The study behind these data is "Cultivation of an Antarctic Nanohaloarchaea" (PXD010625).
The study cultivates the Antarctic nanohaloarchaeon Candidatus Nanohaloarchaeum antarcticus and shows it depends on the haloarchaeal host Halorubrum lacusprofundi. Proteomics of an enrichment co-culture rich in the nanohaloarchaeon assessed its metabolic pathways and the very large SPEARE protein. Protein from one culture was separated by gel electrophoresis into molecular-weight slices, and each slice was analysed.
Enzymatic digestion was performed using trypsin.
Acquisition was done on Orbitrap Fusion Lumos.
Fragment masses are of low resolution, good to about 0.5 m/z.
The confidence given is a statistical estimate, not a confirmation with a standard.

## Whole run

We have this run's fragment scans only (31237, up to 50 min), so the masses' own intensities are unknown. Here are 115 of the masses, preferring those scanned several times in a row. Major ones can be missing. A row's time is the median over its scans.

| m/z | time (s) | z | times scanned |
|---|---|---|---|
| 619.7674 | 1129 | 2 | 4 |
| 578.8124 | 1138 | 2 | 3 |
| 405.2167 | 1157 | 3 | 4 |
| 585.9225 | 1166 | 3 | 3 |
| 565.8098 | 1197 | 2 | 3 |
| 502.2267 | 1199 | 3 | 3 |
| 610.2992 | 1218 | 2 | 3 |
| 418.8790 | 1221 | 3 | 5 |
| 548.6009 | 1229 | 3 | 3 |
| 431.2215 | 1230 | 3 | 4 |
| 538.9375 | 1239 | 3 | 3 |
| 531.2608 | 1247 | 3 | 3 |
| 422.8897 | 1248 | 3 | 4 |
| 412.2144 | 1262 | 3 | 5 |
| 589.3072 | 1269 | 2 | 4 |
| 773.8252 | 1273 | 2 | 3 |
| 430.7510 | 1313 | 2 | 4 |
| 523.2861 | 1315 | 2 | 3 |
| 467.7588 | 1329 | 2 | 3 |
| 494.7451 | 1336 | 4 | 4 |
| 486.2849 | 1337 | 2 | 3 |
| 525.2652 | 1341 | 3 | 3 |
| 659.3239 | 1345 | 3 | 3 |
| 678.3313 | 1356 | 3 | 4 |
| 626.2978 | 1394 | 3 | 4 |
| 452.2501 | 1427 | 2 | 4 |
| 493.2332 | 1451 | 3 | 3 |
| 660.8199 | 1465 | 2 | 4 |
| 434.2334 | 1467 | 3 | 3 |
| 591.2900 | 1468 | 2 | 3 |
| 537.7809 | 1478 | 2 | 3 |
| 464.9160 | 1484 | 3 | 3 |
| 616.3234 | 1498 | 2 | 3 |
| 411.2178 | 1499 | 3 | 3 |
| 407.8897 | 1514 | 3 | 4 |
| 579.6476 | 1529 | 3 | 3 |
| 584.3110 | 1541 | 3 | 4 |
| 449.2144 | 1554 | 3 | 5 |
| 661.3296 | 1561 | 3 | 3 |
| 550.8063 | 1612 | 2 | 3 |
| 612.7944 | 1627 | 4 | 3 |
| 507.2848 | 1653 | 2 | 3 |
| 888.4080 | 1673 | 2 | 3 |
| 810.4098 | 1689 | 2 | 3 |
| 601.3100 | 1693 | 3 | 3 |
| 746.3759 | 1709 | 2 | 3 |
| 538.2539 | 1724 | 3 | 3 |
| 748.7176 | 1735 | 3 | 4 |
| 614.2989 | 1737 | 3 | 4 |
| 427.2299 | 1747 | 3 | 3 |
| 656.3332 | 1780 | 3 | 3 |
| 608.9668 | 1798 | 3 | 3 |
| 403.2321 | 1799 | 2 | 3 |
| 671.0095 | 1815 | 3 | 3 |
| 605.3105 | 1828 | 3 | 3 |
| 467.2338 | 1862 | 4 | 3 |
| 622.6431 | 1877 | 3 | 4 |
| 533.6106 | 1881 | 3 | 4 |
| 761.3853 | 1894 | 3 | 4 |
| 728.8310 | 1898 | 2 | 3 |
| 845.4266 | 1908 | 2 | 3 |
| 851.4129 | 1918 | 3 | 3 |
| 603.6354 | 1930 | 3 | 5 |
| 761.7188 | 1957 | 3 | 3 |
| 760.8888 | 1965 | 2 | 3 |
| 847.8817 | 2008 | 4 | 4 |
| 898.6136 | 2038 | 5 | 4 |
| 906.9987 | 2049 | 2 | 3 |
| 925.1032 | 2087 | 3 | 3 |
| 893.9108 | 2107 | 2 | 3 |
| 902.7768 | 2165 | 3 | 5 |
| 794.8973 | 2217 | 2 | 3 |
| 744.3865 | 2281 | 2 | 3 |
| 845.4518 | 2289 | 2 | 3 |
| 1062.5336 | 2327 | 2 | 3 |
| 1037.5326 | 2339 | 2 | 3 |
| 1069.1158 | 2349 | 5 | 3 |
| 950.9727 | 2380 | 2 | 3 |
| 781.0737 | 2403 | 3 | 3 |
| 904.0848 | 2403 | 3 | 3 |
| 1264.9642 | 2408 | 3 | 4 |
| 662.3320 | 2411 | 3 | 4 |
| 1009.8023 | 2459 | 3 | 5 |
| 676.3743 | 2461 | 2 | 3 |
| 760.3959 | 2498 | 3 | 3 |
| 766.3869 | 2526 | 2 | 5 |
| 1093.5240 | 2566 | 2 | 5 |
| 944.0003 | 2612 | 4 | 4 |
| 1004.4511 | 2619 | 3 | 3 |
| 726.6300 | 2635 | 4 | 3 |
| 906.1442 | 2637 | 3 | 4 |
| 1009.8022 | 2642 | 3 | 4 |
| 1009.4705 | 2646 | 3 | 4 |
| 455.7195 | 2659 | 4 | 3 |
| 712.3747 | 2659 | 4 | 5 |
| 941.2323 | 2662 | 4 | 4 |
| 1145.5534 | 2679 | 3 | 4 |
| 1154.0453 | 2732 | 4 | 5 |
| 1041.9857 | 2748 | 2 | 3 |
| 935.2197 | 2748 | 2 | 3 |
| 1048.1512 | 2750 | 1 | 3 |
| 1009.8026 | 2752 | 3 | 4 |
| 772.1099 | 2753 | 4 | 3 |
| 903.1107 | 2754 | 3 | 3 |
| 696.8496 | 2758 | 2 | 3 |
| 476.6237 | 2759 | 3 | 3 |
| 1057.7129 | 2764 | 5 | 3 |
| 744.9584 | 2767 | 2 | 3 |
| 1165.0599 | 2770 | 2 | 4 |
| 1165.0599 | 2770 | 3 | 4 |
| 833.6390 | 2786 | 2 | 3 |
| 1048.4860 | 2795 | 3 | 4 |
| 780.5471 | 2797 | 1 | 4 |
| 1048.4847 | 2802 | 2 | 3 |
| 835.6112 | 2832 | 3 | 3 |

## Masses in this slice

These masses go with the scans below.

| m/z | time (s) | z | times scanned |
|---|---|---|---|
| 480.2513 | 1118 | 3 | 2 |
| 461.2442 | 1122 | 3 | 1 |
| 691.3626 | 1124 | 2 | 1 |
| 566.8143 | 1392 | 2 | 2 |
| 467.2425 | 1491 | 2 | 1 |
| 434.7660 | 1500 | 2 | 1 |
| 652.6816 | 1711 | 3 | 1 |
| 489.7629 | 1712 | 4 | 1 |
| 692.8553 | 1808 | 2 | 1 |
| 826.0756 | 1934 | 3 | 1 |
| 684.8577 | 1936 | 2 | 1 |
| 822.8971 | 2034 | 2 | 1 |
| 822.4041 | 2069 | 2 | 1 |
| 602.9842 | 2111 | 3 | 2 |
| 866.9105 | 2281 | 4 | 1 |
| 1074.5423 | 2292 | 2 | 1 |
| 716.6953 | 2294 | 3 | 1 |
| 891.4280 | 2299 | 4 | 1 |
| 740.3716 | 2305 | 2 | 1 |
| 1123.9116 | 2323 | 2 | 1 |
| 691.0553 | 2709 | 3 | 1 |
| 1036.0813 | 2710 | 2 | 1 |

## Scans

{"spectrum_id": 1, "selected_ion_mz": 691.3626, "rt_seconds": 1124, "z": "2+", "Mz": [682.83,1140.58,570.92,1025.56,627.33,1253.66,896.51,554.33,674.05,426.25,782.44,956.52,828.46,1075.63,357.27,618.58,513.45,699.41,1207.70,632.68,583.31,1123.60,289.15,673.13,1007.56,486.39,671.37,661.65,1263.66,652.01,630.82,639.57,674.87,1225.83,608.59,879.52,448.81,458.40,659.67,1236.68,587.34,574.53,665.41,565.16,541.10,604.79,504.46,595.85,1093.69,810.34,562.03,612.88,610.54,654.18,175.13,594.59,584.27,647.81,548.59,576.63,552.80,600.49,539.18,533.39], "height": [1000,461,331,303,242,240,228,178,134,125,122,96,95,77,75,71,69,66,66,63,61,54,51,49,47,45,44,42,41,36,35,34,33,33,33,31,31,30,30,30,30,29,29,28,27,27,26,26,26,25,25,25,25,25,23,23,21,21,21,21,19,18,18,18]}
Proposed peptides: {"KLDENVEKHNR": "confident, 99%"}
Marked peaks: 175.13 y1, 289.15 y2, 357.27 b3, 426.25 y3, 448.81 y7 2+, 486.39 b4, 513.45 y8 2+, 554.33 y4, 570.92 y9 2+, 583.31 b5-NH3, 584.27 b5-NH3 13C, 627.33 y10 2+, 665.41 y5-H2O, 671.37 a6, 682.83 parent-H2O 2+, 699.41 b6, 782.44 y6, 810.34 b7-H2O, 828.46 b7, 879.52 y7-NH3, 896.51 y7, 956.52 b8, 1007.56 y8-H2O, 1025.56 y8, 1075.63 b9-H2O, 1093.69 b9, 1123.60 y9-NH3, 1140.58 y9, 1207.70 b10, 1236.68 y10-NH3, 1253.66 y10

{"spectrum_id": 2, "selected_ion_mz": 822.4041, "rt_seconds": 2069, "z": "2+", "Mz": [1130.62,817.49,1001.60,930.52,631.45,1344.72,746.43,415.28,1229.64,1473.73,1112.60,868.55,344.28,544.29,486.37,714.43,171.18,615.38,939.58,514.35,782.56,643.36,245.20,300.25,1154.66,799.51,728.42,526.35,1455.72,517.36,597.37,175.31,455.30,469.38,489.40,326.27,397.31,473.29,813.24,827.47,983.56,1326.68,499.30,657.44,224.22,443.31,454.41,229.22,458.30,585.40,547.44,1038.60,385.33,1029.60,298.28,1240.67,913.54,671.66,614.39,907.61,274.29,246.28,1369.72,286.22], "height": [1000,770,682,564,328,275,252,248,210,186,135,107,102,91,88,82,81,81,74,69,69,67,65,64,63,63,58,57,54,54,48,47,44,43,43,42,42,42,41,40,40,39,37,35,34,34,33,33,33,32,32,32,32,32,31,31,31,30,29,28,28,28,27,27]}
Proposed peptides: {"AVEDVEAIADNGWVR": "confident, 99%"}
Marked peaks: 171.18 b2, 175.31 y1, 274.29 y2, 300.25 b3, 397.31 b4-H2O, 415.28 b4, 443.31 y3-NH3, 486.37 a5, 499.30 y4-H2O, 514.35 b5, 517.36 y4, 614.39 y5-NH3, 615.38 a6 or y11 2+, 631.45 y5, 643.36 b6, 714.43 b7, 746.43 y6, 817.49 y7, 827.47 b8, 913.54 y8-NH3, 930.52 y8, 983.56 y9-H2O, 1001.60 y9, 1112.60 y10-H2O, 1130.62 y10, 1229.64 y11, 1326.68 y12-H2O, 1344.72 y12, 1455.72 y13-H2O, 1473.73 y13

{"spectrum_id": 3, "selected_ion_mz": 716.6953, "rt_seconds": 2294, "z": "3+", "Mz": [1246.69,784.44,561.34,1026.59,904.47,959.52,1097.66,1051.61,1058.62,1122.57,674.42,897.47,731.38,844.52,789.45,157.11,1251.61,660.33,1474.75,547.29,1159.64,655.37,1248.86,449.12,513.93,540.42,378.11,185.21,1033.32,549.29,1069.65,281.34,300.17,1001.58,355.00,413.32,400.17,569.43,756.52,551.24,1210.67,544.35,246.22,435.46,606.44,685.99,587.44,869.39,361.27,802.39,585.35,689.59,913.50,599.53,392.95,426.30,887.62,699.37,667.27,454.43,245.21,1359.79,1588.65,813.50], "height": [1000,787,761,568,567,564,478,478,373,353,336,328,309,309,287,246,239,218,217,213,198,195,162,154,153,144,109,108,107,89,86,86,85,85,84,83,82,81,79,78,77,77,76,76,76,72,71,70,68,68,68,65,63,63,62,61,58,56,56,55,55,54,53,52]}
Proposed peptides: {"ARQALDEIEAFDDLPFAAR": "confident, 99%"}
Marked peaks: 157.11 y1-H2O, 246.22 y2, 281.34 y5 2+, 300.17 y3-NH3, 392.95 b7 2+, 449.12 b8 2+, 513.93 b9 2+, 540.42 b5 or b10-H2O 2+, 544.35 y5-NH3, 549.29 b10 2+, 561.34 y5, 655.37 b6, 674.42 y6, 756.52 a7, 784.44 b7, 789.45 y7, 897.47 b8, 904.47 y8, 1026.59 b9, 1051.61 y9, 1097.66 b10, 1122.57 y10, 1251.61 y11, 1359.79 b12, 1474.75 b13

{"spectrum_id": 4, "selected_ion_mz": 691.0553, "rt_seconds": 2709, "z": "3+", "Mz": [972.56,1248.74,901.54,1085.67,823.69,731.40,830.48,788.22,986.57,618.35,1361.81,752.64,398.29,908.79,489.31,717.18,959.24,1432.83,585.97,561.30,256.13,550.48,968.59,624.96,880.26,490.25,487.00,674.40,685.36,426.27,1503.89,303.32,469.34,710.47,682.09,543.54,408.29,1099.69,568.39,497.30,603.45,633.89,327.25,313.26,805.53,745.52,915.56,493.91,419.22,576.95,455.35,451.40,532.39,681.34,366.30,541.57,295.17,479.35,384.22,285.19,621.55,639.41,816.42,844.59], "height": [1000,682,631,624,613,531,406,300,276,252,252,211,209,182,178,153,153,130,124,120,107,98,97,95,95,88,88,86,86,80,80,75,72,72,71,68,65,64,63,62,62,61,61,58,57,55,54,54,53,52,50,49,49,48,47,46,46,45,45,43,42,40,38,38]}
Proposed peptides: {"GPTGIAAAALYIAAVLEGEKR": "confident, 99%"}
Marked peaks: 256.13 b3, 295.17 b4-H2O, 303.32 y2, 313.26 b4, 366.30 y6 2+, 398.29 a5, 408.29 b5-H2O, 426.27 b5, 451.40 y8 2+, 469.34 a6, 479.35 b6-H2O, 487.00 y9 2+, 489.31 y4, 493.91 b11 2+, 497.30 b6, 550.48 b12 2+, 568.39 b7, 576.95 b13-H2O 2+, 585.97 b13 2+, 618.35 y5, 624.96 y11 2+, 639.41 b8, 681.34 y12 2+, 685.36 parent-H2O 3+, 710.47 b9, 717.18 y13 2+, 731.40 y6, 752.64 y14 2+, 788.22 y15 2+, 805.53 b10-H2O, 823.69 y16 2+, 830.48 y7, 880.26 y17 2+, 901.54 y8, 908.79 y18 2+, 959.24 y19 2+, 968.59 b11-H2O, 972.56 y9, 986.57 b11, 1085.67 y10, 1099.69 b12, 1248.74 y11, 1361.81 y12, 1432.83 y13, 1503.89 y14

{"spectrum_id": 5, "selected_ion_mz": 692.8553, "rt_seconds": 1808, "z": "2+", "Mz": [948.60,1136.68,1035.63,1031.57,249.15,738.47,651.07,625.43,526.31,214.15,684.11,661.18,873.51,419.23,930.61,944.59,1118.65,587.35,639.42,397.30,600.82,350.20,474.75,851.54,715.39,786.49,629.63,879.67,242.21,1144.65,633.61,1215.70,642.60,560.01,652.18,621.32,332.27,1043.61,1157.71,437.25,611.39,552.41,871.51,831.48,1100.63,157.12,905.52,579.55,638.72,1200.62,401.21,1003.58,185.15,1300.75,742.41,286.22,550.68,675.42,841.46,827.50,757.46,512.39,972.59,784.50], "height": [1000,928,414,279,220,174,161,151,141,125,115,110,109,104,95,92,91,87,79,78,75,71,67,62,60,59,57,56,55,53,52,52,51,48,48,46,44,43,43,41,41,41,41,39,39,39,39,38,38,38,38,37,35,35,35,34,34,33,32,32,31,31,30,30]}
Proposed peptides: {"TM[+15.9949]TSPILVESYK": "confident, 99%"}
Marked peaks: 249.15 b2, 332.27 b3-H2O, 350.20 b3, 397.30 y3, 419.23 b4-H2O, 437.25 b4, 526.31 y4, 625.43 y5, 684.11 parent-H2O 2+, 738.47 y6, 742.41 b7-H2O, 831.48 a8, 841.46 b8-H2O, 851.54 y7, 930.61 y8-H2O, 948.60 y8, 1035.63 y9, 1118.65 y10-H2O, 1136.68 y10

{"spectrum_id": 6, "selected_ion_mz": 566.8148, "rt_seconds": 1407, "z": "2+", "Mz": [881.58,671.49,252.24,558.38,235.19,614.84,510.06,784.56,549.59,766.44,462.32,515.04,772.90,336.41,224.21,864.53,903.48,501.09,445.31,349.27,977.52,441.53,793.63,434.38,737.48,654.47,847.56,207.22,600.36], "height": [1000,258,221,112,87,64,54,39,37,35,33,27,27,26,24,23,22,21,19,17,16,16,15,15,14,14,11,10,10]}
Proposed peptides: {"NHPIPVGGSVR": "confident, 99%"}
Marked peaks: 224.21 a2, 235.19 b2-NH3, 252.24 b2, 336.41 y7 2+, 349.27 b3, 445.31 b4-NH3, 462.32 b4, 501.09 y10-H2O 2+, 510.06 y10 2+, 671.49 y7, 766.44 y8-H2O, 784.56 y8, 864.53 y9-NH3, 881.58 y9

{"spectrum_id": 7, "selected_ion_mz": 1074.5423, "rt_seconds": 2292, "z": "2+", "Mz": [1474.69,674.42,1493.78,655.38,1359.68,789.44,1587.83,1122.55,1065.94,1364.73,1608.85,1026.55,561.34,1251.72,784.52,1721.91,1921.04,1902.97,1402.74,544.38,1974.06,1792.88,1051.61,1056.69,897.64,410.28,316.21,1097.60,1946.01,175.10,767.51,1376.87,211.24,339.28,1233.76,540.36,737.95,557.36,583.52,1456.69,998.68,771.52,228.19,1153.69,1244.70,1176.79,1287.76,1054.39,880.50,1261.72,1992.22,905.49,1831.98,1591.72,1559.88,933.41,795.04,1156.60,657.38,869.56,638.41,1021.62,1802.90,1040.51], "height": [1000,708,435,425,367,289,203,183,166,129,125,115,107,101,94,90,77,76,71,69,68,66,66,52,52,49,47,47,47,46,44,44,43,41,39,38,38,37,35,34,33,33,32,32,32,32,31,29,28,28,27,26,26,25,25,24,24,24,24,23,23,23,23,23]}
Same neutral mass as scan 3, in a different charge state and at about the same time. Recurring here: scan 3's b12, b13, y5, y6, y7, y9, y10 and y11.
Proposed peptides: {"ARQALDEIEAFDDLPFAAR": "confident, 99%"}
Marked peaks: 175.10 y1, 211.24 b2-NH3, 339.28 b3-NH3, 410.28 b4-NH3, 540.36 b5, 544.38 y5-NH3, 561.34 y5, 638.41 b6-NH3, 655.38 b6, 657.38 y6-NH3, 674.42 y6, 767.51 b7-NH3, 771.52 y7-H2O, 784.52 b7, 789.44 y7, 869.56 a8, 880.50 b8-NH3, 897.64 b8, 1026.55 b9, 1051.61 y9, 1097.60 b10, 1122.55 y10, 1233.76 y11-H2O, 1244.70 b11, 1251.72 y11, 1359.68 b12, 1364.73 y12, 1456.69 b13-H2O, 1474.69 b13, 1493.78 y13, 1559.88 a14, 1587.83 b14, 1591.72 y14-NH3, 1608.85 y14, 1721.91 y15, 1792.88 y16, 1831.98 b16, 1921.04 y17, 1946.01 a18, 1974.06 b18

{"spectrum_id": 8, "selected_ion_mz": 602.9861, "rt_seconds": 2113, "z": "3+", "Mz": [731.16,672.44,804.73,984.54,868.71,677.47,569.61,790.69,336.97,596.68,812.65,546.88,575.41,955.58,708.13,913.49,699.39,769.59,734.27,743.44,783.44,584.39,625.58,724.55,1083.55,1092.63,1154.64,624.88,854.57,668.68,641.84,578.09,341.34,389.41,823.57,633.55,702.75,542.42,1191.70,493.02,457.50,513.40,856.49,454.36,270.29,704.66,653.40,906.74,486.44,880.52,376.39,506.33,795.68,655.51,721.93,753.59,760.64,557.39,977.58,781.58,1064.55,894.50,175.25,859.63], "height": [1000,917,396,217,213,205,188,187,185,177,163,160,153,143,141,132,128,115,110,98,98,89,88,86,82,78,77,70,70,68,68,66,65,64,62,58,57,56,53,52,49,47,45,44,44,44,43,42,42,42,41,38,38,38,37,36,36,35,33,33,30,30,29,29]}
Proposed peptides: {"TPAAIAQAVATLDAHSGGR": "confident, 99%"}
Marked peaks: 175.25 y1, 270.29 b3, 341.34 b4, 376.39 y4, 454.36 b5, 457.50 y9 2+, 493.02 y10 2+, 513.40 y5, 542.42 y11 2+, 569.61 y18 3+ or y12-NH3 2+, 578.09 y12 2+, 584.39 y6, 641.84 y13 2+, 653.40 b7, 677.47 y14 2+, 699.39 y7, 724.55 b8, 734.27 y15 2+, 769.59 y16 2+, 804.73 y17 2+, 812.65 y8, 823.57 b9, 894.50 b10, 913.49 y9, 977.58 b11-H2O, 984.54 y10, 1083.55 y11, 1154.64 y12

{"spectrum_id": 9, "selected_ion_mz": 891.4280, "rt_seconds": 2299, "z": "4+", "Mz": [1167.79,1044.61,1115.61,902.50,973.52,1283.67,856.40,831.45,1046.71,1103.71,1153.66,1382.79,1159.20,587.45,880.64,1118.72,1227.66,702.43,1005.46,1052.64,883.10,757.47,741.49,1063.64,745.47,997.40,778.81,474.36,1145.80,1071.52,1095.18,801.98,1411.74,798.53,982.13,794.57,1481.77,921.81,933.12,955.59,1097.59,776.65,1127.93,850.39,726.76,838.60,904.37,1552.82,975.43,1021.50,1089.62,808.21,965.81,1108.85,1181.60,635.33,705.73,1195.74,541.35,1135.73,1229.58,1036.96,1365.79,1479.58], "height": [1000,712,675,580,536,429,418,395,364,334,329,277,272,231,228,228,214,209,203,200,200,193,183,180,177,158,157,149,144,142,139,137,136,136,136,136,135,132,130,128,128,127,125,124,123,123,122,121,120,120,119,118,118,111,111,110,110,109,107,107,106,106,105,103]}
Proposed peptides: {"VPDKETGEPVETKWYSDENEIAAAAEDLALDR picked at isotope +1": "fairly confident, 90%"}
Marked peaks: 474.36 y4, 541.35 a5, 587.45 y5, 702.43 y6, 831.45 y7, 856.40 b8, 880.64 b15 2+, 902.50 y8, 973.52 y9, 1044.61 y10, 1052.64 b10, 1097.59 y11-H2O, 1115.61 y11, 1167.79 b20 2+, 1181.60 b11, 1382.79 a13

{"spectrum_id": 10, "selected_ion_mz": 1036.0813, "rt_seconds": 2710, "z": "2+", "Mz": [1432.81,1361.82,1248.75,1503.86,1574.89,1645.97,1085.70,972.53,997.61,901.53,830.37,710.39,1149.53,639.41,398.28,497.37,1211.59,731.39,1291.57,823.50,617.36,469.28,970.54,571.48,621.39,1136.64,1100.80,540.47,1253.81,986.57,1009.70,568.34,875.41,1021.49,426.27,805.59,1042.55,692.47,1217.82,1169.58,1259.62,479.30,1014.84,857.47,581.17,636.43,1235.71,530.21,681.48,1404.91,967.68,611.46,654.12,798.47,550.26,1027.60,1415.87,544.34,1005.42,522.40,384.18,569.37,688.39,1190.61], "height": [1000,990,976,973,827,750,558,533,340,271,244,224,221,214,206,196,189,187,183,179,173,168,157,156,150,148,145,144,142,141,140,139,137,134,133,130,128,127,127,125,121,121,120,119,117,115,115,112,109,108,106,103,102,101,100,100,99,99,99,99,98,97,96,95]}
The same neutral mass as scan 4, in a different charge state and at about the same time. The peaks in common include scan 4's y8, y9, y10, y11, y12, y12 2+, y13 and y14.
Proposed peptides: {"GPTGIAAAALYIAAVLEGEKR": "confident, 99%"}
Marked peaks: 398.28 a5, 426.27 b5, 469.28 a6, 479.30 b6-H2O, 497.37 b6, 550.26 b7-H2O, 568.34 b7, 611.46 a8, 621.39 b8-H2O, 639.41 b8, 681.48 y12 2+, 692.47 b9-H2O, 710.39 b9, 731.39 y6, 823.50 b10, 830.37 y7, 901.53 y8, 972.53 y9, 986.57 b11, 1085.70 y10, 1248.75 y11, 1361.82 y12, 1432.81 y13, 1503.86 y14, 1574.89 y15, 1645.97 y16

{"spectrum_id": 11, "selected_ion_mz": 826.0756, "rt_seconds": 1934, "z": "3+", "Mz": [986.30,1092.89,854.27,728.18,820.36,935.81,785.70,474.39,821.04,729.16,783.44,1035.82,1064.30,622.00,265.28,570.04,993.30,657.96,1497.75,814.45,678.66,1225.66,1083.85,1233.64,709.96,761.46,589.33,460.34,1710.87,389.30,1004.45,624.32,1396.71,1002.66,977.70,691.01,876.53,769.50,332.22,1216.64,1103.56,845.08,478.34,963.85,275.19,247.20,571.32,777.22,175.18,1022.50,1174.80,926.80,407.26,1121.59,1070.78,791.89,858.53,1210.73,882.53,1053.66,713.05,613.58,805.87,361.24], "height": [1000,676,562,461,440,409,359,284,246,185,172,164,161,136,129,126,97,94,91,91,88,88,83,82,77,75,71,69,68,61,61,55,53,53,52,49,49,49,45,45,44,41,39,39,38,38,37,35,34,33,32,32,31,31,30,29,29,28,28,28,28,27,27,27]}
Proposed peptides: {"EYGGVTYHDVLPLRDTADLGER": "confident, 99%"}
Marked peaks: 175.18 y1, 265.28 a2, 275.19 b2-H2O, 332.22 b3-H2O, 361.24 y3, 407.26 b4, 474.39 y4, 570.04 y15 3+, 571.32 y5-H2O, 622.00 y11 2+, 678.66 y12 2+, 709.96 y19 3+, 728.18 y13 2+, 761.46 y7, 783.44 y21 3+, 785.70 y14 2+, 791.89 b14-H2O 2+, 820.36 parent-H2O 3+, 845.08 y15-H2O 2+, 854.27 y15 2+, 876.53 y8, 935.81 y16 2+, 986.30 y17 2+, 1004.45 b9-H2O, 1022.50 b9, 1035.82 y18 2+, 1064.30 y19 2+, 1083.85 y20-H2O 2+, 1092.89 y20 2+, 1103.56 b10-H2O, 1121.59 b10, 1216.64 b11-H2O, 1225.66 y11-NH3

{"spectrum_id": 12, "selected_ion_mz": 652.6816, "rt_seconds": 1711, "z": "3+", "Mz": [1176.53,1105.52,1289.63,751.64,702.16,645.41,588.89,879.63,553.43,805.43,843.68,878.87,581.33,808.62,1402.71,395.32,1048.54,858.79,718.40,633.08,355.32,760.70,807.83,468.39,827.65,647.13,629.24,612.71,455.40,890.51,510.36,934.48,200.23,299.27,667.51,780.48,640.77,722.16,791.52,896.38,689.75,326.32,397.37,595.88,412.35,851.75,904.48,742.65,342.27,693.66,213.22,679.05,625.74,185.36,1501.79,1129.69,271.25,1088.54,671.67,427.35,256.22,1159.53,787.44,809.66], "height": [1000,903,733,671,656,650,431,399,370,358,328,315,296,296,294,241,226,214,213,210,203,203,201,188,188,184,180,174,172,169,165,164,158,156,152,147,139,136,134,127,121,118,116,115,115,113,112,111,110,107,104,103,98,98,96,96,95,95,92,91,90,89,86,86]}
Proposed peptides: {"AKAAIVILAGNESHADYGR": "confident, 99%"}
Marked peaks: 200.23 b2, 271.25 b3, 342.27 b4, 395.32 y3, 427.35 a5, 455.40 b5, 510.36 y4, 553.43 y10 2+, 581.33 y5, 588.89 y11 2+, 629.24 y18 3+, 645.41 y12 2+, 647.13 parent-H2O 3+, 667.51 b7, 702.16 y13 2+, 718.40 y6, 751.64 y14 2+, 780.48 b8, 787.44 y7-H2O, 805.43 y7, 807.83 y15 2+, 843.68 y16 2+, 851.75 b9, 878.87 y17 2+, 934.48 y8, 1048.54 y9, 1088.54 y10-NH3, 1105.52 y10, 1159.53 y11-NH3, 1176.53 y11, 1289.63 y12, 1402.71 y13, 1501.79 y14

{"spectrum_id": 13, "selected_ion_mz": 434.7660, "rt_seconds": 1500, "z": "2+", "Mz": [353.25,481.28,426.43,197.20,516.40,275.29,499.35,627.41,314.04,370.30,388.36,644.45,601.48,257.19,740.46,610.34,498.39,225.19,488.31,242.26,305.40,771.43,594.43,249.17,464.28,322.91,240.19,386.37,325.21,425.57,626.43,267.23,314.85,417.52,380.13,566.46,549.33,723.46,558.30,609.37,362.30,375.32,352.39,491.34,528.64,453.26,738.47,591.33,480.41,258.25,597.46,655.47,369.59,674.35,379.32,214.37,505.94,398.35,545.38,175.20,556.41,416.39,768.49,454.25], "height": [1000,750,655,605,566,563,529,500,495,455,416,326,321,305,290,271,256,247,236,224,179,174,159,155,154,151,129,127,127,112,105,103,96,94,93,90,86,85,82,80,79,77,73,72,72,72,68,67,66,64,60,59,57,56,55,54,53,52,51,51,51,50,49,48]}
Proposed peptides: {"[-17.0265]-QLQQLKK": "tentative, 45%", "[-17.0265]-QLQQIKK": "tentative, 45%"}
Marked peaks (best match): 197.20 a2, 225.19 b2, 257.19 y2-H2O, 275.29 y2, 322.91 y5 2+, 325.21 a3, 353.25 b3, 370.30 y3-H2O, 379.32 y6 2+, 388.36 y3, 453.26 a4, 464.28 b4-NH3, 481.28 b4, 516.40 y4, 594.43 b5, 644.45 y5

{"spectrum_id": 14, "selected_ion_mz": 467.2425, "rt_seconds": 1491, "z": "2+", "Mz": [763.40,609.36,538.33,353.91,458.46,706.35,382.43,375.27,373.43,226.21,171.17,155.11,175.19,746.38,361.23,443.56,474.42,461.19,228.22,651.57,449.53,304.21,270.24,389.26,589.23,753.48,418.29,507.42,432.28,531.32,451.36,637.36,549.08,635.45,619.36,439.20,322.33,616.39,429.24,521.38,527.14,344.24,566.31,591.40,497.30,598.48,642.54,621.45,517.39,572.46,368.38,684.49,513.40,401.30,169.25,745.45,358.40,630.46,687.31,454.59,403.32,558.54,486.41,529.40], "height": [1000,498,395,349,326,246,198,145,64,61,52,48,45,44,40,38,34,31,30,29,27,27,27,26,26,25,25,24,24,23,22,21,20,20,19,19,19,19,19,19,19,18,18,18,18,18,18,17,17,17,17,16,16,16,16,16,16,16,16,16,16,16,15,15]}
Proposed peptides: {"GIGPAYAER": "confident, 99%"}
Marked peaks: 171.17 b2, 175.19 y1, 228.22 b3, 304.21 y2, 353.91 y6 2+, 375.27 y3, 382.43 y7 2+, 458.46 parent-H2O 2+, 531.32 a6, 538.33 y4, 609.36 y5, 706.35 y6, 746.38 y7-NH3, 763.40 y7

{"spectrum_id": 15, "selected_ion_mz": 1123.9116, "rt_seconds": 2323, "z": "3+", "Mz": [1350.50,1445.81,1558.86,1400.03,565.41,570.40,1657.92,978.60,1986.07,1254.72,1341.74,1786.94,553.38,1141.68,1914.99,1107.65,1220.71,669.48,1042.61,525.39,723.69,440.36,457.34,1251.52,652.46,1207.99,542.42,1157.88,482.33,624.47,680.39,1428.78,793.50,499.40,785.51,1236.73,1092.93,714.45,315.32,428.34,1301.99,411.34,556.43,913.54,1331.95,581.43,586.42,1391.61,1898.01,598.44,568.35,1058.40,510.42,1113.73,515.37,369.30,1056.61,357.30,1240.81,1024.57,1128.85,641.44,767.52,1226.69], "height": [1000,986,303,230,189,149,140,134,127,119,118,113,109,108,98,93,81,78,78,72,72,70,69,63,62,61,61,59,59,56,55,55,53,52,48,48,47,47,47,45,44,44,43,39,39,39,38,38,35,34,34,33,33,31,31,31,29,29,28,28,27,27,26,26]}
Proposed peptides: {"AAAENIVPTSTGAAGAAQEVLPQLEGKIDGMAMR picked at isotope +2": "fairly confident, 95%"}
Marked peaks: 440.36 b5-NH3, 457.34 b5, 542.42 a6, 553.38 b6-NH3, 565.41 y5, 570.40 b6, 641.44 a7, 652.46 b7-NH3, 669.48 b7, 680.39 y6, 793.50 y7, 978.60 y9, 1107.65 y10, 1128.85 y22 2+, 1207.99 y24 2+, 1220.71 y11, 1226.69 a14, 1236.73 b14-H2O, 1254.72 b14, 1301.99 y26 2+, 1350.50 y27 2+, 1400.03 y28 2+, 1428.78 y13-NH3, 1445.81 y13, 1558.86 y14, 1657.92 y15, 1786.94 y16, 1898.01 y17-NH3, 1914.99 y17, 1986.07 y18

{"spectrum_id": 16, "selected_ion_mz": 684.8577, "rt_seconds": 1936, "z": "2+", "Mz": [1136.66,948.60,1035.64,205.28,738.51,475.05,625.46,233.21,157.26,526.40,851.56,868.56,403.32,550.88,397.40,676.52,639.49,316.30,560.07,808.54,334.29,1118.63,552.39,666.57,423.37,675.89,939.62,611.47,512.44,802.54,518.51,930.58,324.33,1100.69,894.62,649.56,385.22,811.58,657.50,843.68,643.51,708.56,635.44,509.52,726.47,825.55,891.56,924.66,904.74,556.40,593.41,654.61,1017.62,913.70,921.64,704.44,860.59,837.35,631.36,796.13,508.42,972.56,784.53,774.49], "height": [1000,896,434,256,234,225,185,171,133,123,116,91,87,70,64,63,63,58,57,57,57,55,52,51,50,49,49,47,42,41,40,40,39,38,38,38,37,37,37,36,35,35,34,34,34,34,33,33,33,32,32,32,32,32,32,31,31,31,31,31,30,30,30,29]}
Relative to scan 5, this peptide measures about 16.00 Da lighter. Recurring here: scan 5's y3, y4, y5, y6, y7, y8, y9 and y10. Shifted by that mass: that scan's b2 to 233.21, b3 to 334.29.
Proposed peptides: {"TMTSPILVESYK": "confident, 99%"}
Marked peaks: 205.28 a2, 233.21 b2, 316.30 b3-H2O, 334.29 b3, 397.40 y3, 403.32 b4-H2O, 475.05 y8 2+, 508.42 y4-H2O, 526.40 y4, 625.46 y5, 631.36 b6, 726.47 b7-H2O, 738.51 y6, 825.55 b8-H2O, 843.68 b8, 851.56 y7, 930.58 y8-H2O, 948.60 y8, 972.56 b9, 1017.62 y9-H2O, 1035.64 y9, 1118.63 y10-H2O, 1136.66 y10

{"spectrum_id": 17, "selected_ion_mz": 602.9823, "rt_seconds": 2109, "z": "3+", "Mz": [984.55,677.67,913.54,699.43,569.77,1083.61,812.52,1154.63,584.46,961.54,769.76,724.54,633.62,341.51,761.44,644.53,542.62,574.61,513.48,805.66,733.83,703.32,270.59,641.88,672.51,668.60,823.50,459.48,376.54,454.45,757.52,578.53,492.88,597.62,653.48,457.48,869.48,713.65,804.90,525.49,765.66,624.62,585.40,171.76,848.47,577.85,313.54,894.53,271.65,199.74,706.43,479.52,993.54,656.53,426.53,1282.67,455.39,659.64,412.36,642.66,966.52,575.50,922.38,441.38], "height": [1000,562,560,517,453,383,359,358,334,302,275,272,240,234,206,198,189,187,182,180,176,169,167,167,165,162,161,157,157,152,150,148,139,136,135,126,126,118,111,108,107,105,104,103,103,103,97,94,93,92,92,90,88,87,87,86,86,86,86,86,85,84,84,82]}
The same precursor as scan 8 and at about the same time. Shared peaks include scan 8's y11, y11 2+, y12, y12 2+, y13 2+, y14 2+, y16 2+ and y17 2+.
Proposed peptides: {"TPAAIAQAVATLDAHSGGR": "fairly confident, 90%"}
Marked peaks: 376.54 y4, 412.36 b9 2+, 454.45 b5, 457.48 y9 2+, 492.88 y10 2+, 513.48 y5, 525.49 b6, 542.62 y11 2+, 569.77 y18 3+, 577.85 y12 2+, 584.46 y6, 585.40 y6 13C, 641.88 y13 2+, 653.48 b7, 677.67 y14 2+, 699.43 y7, 706.43 b8-H2O, 724.54 b8, 769.76 y16 2+, 804.90 y17 2+, 812.52 y8, 823.50 b9, 894.53 b10, 913.54 y9, 984.55 y10, 1083.61 y11, 1154.63 y12, 1282.67 y13

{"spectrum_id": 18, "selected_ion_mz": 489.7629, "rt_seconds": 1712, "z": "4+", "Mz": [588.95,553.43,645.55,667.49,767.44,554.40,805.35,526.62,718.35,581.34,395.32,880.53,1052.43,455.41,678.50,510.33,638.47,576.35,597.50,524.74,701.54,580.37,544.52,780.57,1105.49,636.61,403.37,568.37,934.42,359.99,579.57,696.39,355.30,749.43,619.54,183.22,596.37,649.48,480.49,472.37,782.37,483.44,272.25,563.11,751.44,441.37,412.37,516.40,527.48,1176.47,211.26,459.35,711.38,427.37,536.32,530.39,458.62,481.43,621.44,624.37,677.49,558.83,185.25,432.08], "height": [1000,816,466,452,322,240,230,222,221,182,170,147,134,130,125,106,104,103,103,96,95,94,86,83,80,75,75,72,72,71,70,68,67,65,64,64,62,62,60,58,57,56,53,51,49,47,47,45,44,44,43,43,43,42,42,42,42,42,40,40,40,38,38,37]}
The same neutral mass as scan 12, in a different charge state and at about the same time. Recurring here: scan 12's y7, y8, y10, y10 2+, y11, y11 2+, y12 2+ and y14 2+.
Proposed peptides: {"AKAAIVILAGNESHADYGR": "confident, 99%"}
Marked peaks: 183.22 b2-NH3, 395.32 y3, 403.37 y7 2+, 427.37 a5, 455.41 b5, 510.33 y4, 524.74 y9 2+, 536.32 b6-H2O, 544.52 y10-H2O 2+, 553.43 y10 2+, 576.35 b12 2+, 581.34 y5, 588.95 y11 2+, 645.55 y12 2+, 649.48 b7-H2O, 667.49 b7, 718.35 y6, 751.44 y14 2+, 780.57 b8, 805.35 y7, 934.42 y8, 1105.49 y10, 1176.47 y11

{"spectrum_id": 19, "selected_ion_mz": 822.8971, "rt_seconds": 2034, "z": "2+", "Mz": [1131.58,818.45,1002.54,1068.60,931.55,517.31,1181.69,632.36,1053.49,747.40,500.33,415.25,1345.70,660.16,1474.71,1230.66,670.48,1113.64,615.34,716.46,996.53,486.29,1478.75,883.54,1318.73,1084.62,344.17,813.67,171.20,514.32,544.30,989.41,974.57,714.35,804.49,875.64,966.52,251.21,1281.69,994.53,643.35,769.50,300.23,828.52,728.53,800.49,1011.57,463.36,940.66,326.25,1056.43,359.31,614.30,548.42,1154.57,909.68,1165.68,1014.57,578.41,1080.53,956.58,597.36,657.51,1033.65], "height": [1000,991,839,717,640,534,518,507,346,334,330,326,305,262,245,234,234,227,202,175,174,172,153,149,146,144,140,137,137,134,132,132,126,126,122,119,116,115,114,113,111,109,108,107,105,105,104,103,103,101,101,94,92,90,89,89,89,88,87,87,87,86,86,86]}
Against scan 2, the neutral mass is about 0.99 Da heavier. Recurring here: scan 2's b2, b3, b4, b5, b6, b7 and y4.
Proposed peptides: {"AVEDVEAIADN[+0.9840]GWVR": "confident, 99%"}
Marked peaks: 171.20 b2, 300.23 b3, 415.25 b4, 486.29 a5, 500.33 y4-NH3, 514.32 b5, 517.31 y4, 614.30 y5-H2O, 615.34 a6 or y5-NH3, 632.36 y5, 643.35 b6, 714.35 b7, 747.40 y6, 818.45 y7, 931.55 y8, 1002.54 y9, 1131.58 y10, 1230.66 y11, 1345.70 y12, 1474.71 y13

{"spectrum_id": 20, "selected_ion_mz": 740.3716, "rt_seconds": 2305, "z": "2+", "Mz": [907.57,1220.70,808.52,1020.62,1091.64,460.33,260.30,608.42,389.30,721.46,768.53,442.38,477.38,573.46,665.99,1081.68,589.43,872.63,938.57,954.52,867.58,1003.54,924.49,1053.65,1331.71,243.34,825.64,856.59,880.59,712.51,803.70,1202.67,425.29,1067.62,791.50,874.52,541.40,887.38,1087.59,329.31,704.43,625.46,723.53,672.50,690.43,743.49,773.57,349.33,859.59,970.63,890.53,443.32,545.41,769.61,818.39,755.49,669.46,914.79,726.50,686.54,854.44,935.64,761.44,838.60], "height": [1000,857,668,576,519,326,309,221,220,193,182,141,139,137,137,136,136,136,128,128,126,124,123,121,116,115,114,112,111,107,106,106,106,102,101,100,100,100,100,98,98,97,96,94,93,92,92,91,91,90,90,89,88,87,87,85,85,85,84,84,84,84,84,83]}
Proposed peptides: {"MQEAIVSLMQMAK": "confident, 99%"}
Marked peaks: 260.30 b2, 349.33 y3, 389.30 b3, 442.38 b4-H2O, 460.33 b4, 477.38 y4, 545.41 a5, 573.46 b5, 608.42 y5, 672.50 b6, 704.43 y6-NH3, 721.46 y6, 791.50 y7-NH3, 808.52 y7, 872.63 b8, 890.53 y8-NH3, 907.57 y8, 1003.54 b9, 1020.62 y9, 1091.64 y10, 1220.70 y11

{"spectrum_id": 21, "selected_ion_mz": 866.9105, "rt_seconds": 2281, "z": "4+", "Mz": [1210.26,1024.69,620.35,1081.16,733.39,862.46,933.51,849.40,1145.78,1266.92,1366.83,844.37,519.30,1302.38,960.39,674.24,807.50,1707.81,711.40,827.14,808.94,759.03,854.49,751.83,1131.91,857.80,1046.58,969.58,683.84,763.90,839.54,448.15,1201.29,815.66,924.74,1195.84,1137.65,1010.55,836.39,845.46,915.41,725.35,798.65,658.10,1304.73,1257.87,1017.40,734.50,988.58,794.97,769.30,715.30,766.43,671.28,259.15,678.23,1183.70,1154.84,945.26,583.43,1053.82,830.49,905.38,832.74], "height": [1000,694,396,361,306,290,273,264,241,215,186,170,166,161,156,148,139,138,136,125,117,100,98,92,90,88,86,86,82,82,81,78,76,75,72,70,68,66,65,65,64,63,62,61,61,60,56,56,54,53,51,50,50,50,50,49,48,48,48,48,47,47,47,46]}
Proposed peptides: {"AGADAVSFHINVGSDHEPDQIEELAELTADASR": "confident, 99%"}
Marked peaks: 448.15 y4, 519.30 y5, 620.35 y6, 733.39 y7, 734.50 y7 13C, 844.37 y8-H2O, 854.49 b17 2+, 862.46 y8, 915.41 y9-H2O, 933.51 y9, 960.39 b19 2+, 969.58 b10, 1024.69 b20 2+, 1046.58 y10, 1081.16 b21 2+, 1131.91 y32 3+, 1145.78 b22 2+, 1210.26 b23 2+, 1266.92 b24 2+, 1302.38 b25 2+, 1304.73 y12, 1366.83 b26 2+, 1707.81 b17

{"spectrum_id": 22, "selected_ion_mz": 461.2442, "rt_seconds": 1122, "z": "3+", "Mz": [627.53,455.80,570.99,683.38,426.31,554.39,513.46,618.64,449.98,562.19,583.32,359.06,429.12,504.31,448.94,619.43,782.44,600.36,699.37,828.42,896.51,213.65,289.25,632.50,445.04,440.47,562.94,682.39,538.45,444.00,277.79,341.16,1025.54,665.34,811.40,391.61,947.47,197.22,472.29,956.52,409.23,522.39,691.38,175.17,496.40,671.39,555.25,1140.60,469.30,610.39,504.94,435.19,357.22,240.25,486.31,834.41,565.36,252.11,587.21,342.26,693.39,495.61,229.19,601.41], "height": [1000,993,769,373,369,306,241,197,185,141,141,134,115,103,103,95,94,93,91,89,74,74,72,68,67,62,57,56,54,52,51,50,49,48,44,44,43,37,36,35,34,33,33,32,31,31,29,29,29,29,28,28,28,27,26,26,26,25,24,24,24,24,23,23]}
The same neutral mass as scan 1, at another charge and at about the same time. Shared peaks include scan 1's y6, y7, y7 2+, y8, y8 2+, y9, y9 2+ and y10 2+.
Proposed peptides: {"KLDENVEKHNR": "confident, 99%"}
Marked peaks: 175.17 y1, 213.65 y3 2+, 277.79 y4 2+, 289.25 y2, 357.22 b3, 409.23 y3-NH3, 426.31 y3, 448.94 y7 2+, 469.30 b4-NH3, 486.31 b4, 504.31 y8-H2O 2+, 513.46 y8 2+, 554.39 y4, 555.25 y4 13C, 570.99 y9 2+, 583.32 b5-NH3, 600.36 b5, 601.41 b5 13C, 627.53 y10 2+, 665.34 y5-H2O, 682.39 b6-NH3, 683.38 y5, 699.37 b6, 782.44 y6, 811.40 b7-NH3, 828.42 b7, 896.51 y7, 956.52 b8, 1025.54 y8, 1140.60 y9

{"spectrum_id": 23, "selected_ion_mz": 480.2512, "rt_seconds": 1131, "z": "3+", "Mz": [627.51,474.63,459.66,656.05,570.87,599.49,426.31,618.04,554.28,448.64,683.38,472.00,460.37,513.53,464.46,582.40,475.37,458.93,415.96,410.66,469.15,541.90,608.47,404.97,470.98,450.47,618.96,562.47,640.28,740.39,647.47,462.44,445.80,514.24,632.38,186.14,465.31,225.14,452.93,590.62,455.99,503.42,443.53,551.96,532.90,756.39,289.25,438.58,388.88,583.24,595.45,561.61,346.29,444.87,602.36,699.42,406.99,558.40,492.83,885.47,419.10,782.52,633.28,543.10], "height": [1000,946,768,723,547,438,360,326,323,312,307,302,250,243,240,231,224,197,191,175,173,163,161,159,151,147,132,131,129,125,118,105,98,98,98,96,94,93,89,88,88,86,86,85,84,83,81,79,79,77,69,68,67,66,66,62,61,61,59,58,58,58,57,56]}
Proposed peptides: {"[+57.0215]-KLDENVEKHNR": "doubtful, 25%", "KLDE[+57.0215]NVEKHNR": "doubtful, 25%", "KLD[+57.0215]ENVEKHNR": "doubtful, 20%", "K[+57.0215]LDENVEKHNR": "doubtful, 15%"}
Marked peaks (best match): 186.14 b1, 289.25 y2, 426.31 y3, 443.53 b7 2+, 448.64 y7 2+, 474.63 parent-H2O 3+, 513.53 y8 2+, 554.28 y4, 570.87 y9 2+, 627.51 y10 2+, 683.38 y5, 756.39 b6, 782.52 y6, 885.47 b7

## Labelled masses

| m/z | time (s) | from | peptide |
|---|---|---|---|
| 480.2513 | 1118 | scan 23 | [+57.0215]-KLDENVEKHNR (site uncertain) |
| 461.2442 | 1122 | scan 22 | KLDENVEKHNR |
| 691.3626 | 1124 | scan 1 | KLDENVEKHNR |
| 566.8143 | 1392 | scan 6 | NHPIPVGGSVR |
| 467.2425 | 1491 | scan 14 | GIGPAYAER |
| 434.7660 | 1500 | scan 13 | [-17.0265]-QLQQLKK (I or L uncertain) |
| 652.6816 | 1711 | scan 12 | AKAAIVILAGNESHADYGR |
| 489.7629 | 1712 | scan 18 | AKAAIVILAGNESHADYGR |
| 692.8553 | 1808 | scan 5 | TM[+15.9949]TSPILVESYK |
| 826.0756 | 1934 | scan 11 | EYGGVTYHDVLPLRDTADLGER |
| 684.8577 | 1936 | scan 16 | TMTSPILVESYK |
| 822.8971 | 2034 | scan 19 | AVEDVEAIADN[+0.9840]GWVR |
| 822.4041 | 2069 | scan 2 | AVEDVEAIADNGWVR |
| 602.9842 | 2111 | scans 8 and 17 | TPAAIAQAVATLDAHSGGR |
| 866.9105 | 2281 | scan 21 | AGADAVSFHINVGSDHEPDQIEELAELTADASR |
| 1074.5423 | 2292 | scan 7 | ARQALDEIEAFDDLPFAAR |
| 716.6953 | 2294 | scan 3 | ARQALDEIEAFDDLPFAAR |
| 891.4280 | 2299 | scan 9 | VPDKETGEPVETKWYSDENEIAAAAEDLALDR picked at isotope +1 |
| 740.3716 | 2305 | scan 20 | MQEAIVSLMQMAK |
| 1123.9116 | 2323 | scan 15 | AAAENIVPTSTGAAGAAQEVLPQLEGKIDGMAMR picked at isotope +2 |
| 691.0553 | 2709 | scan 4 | GPTGIAAAALYIAAVLEGEKR |
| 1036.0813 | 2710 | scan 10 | GPTGIAAAALYIAAVLEGEKR |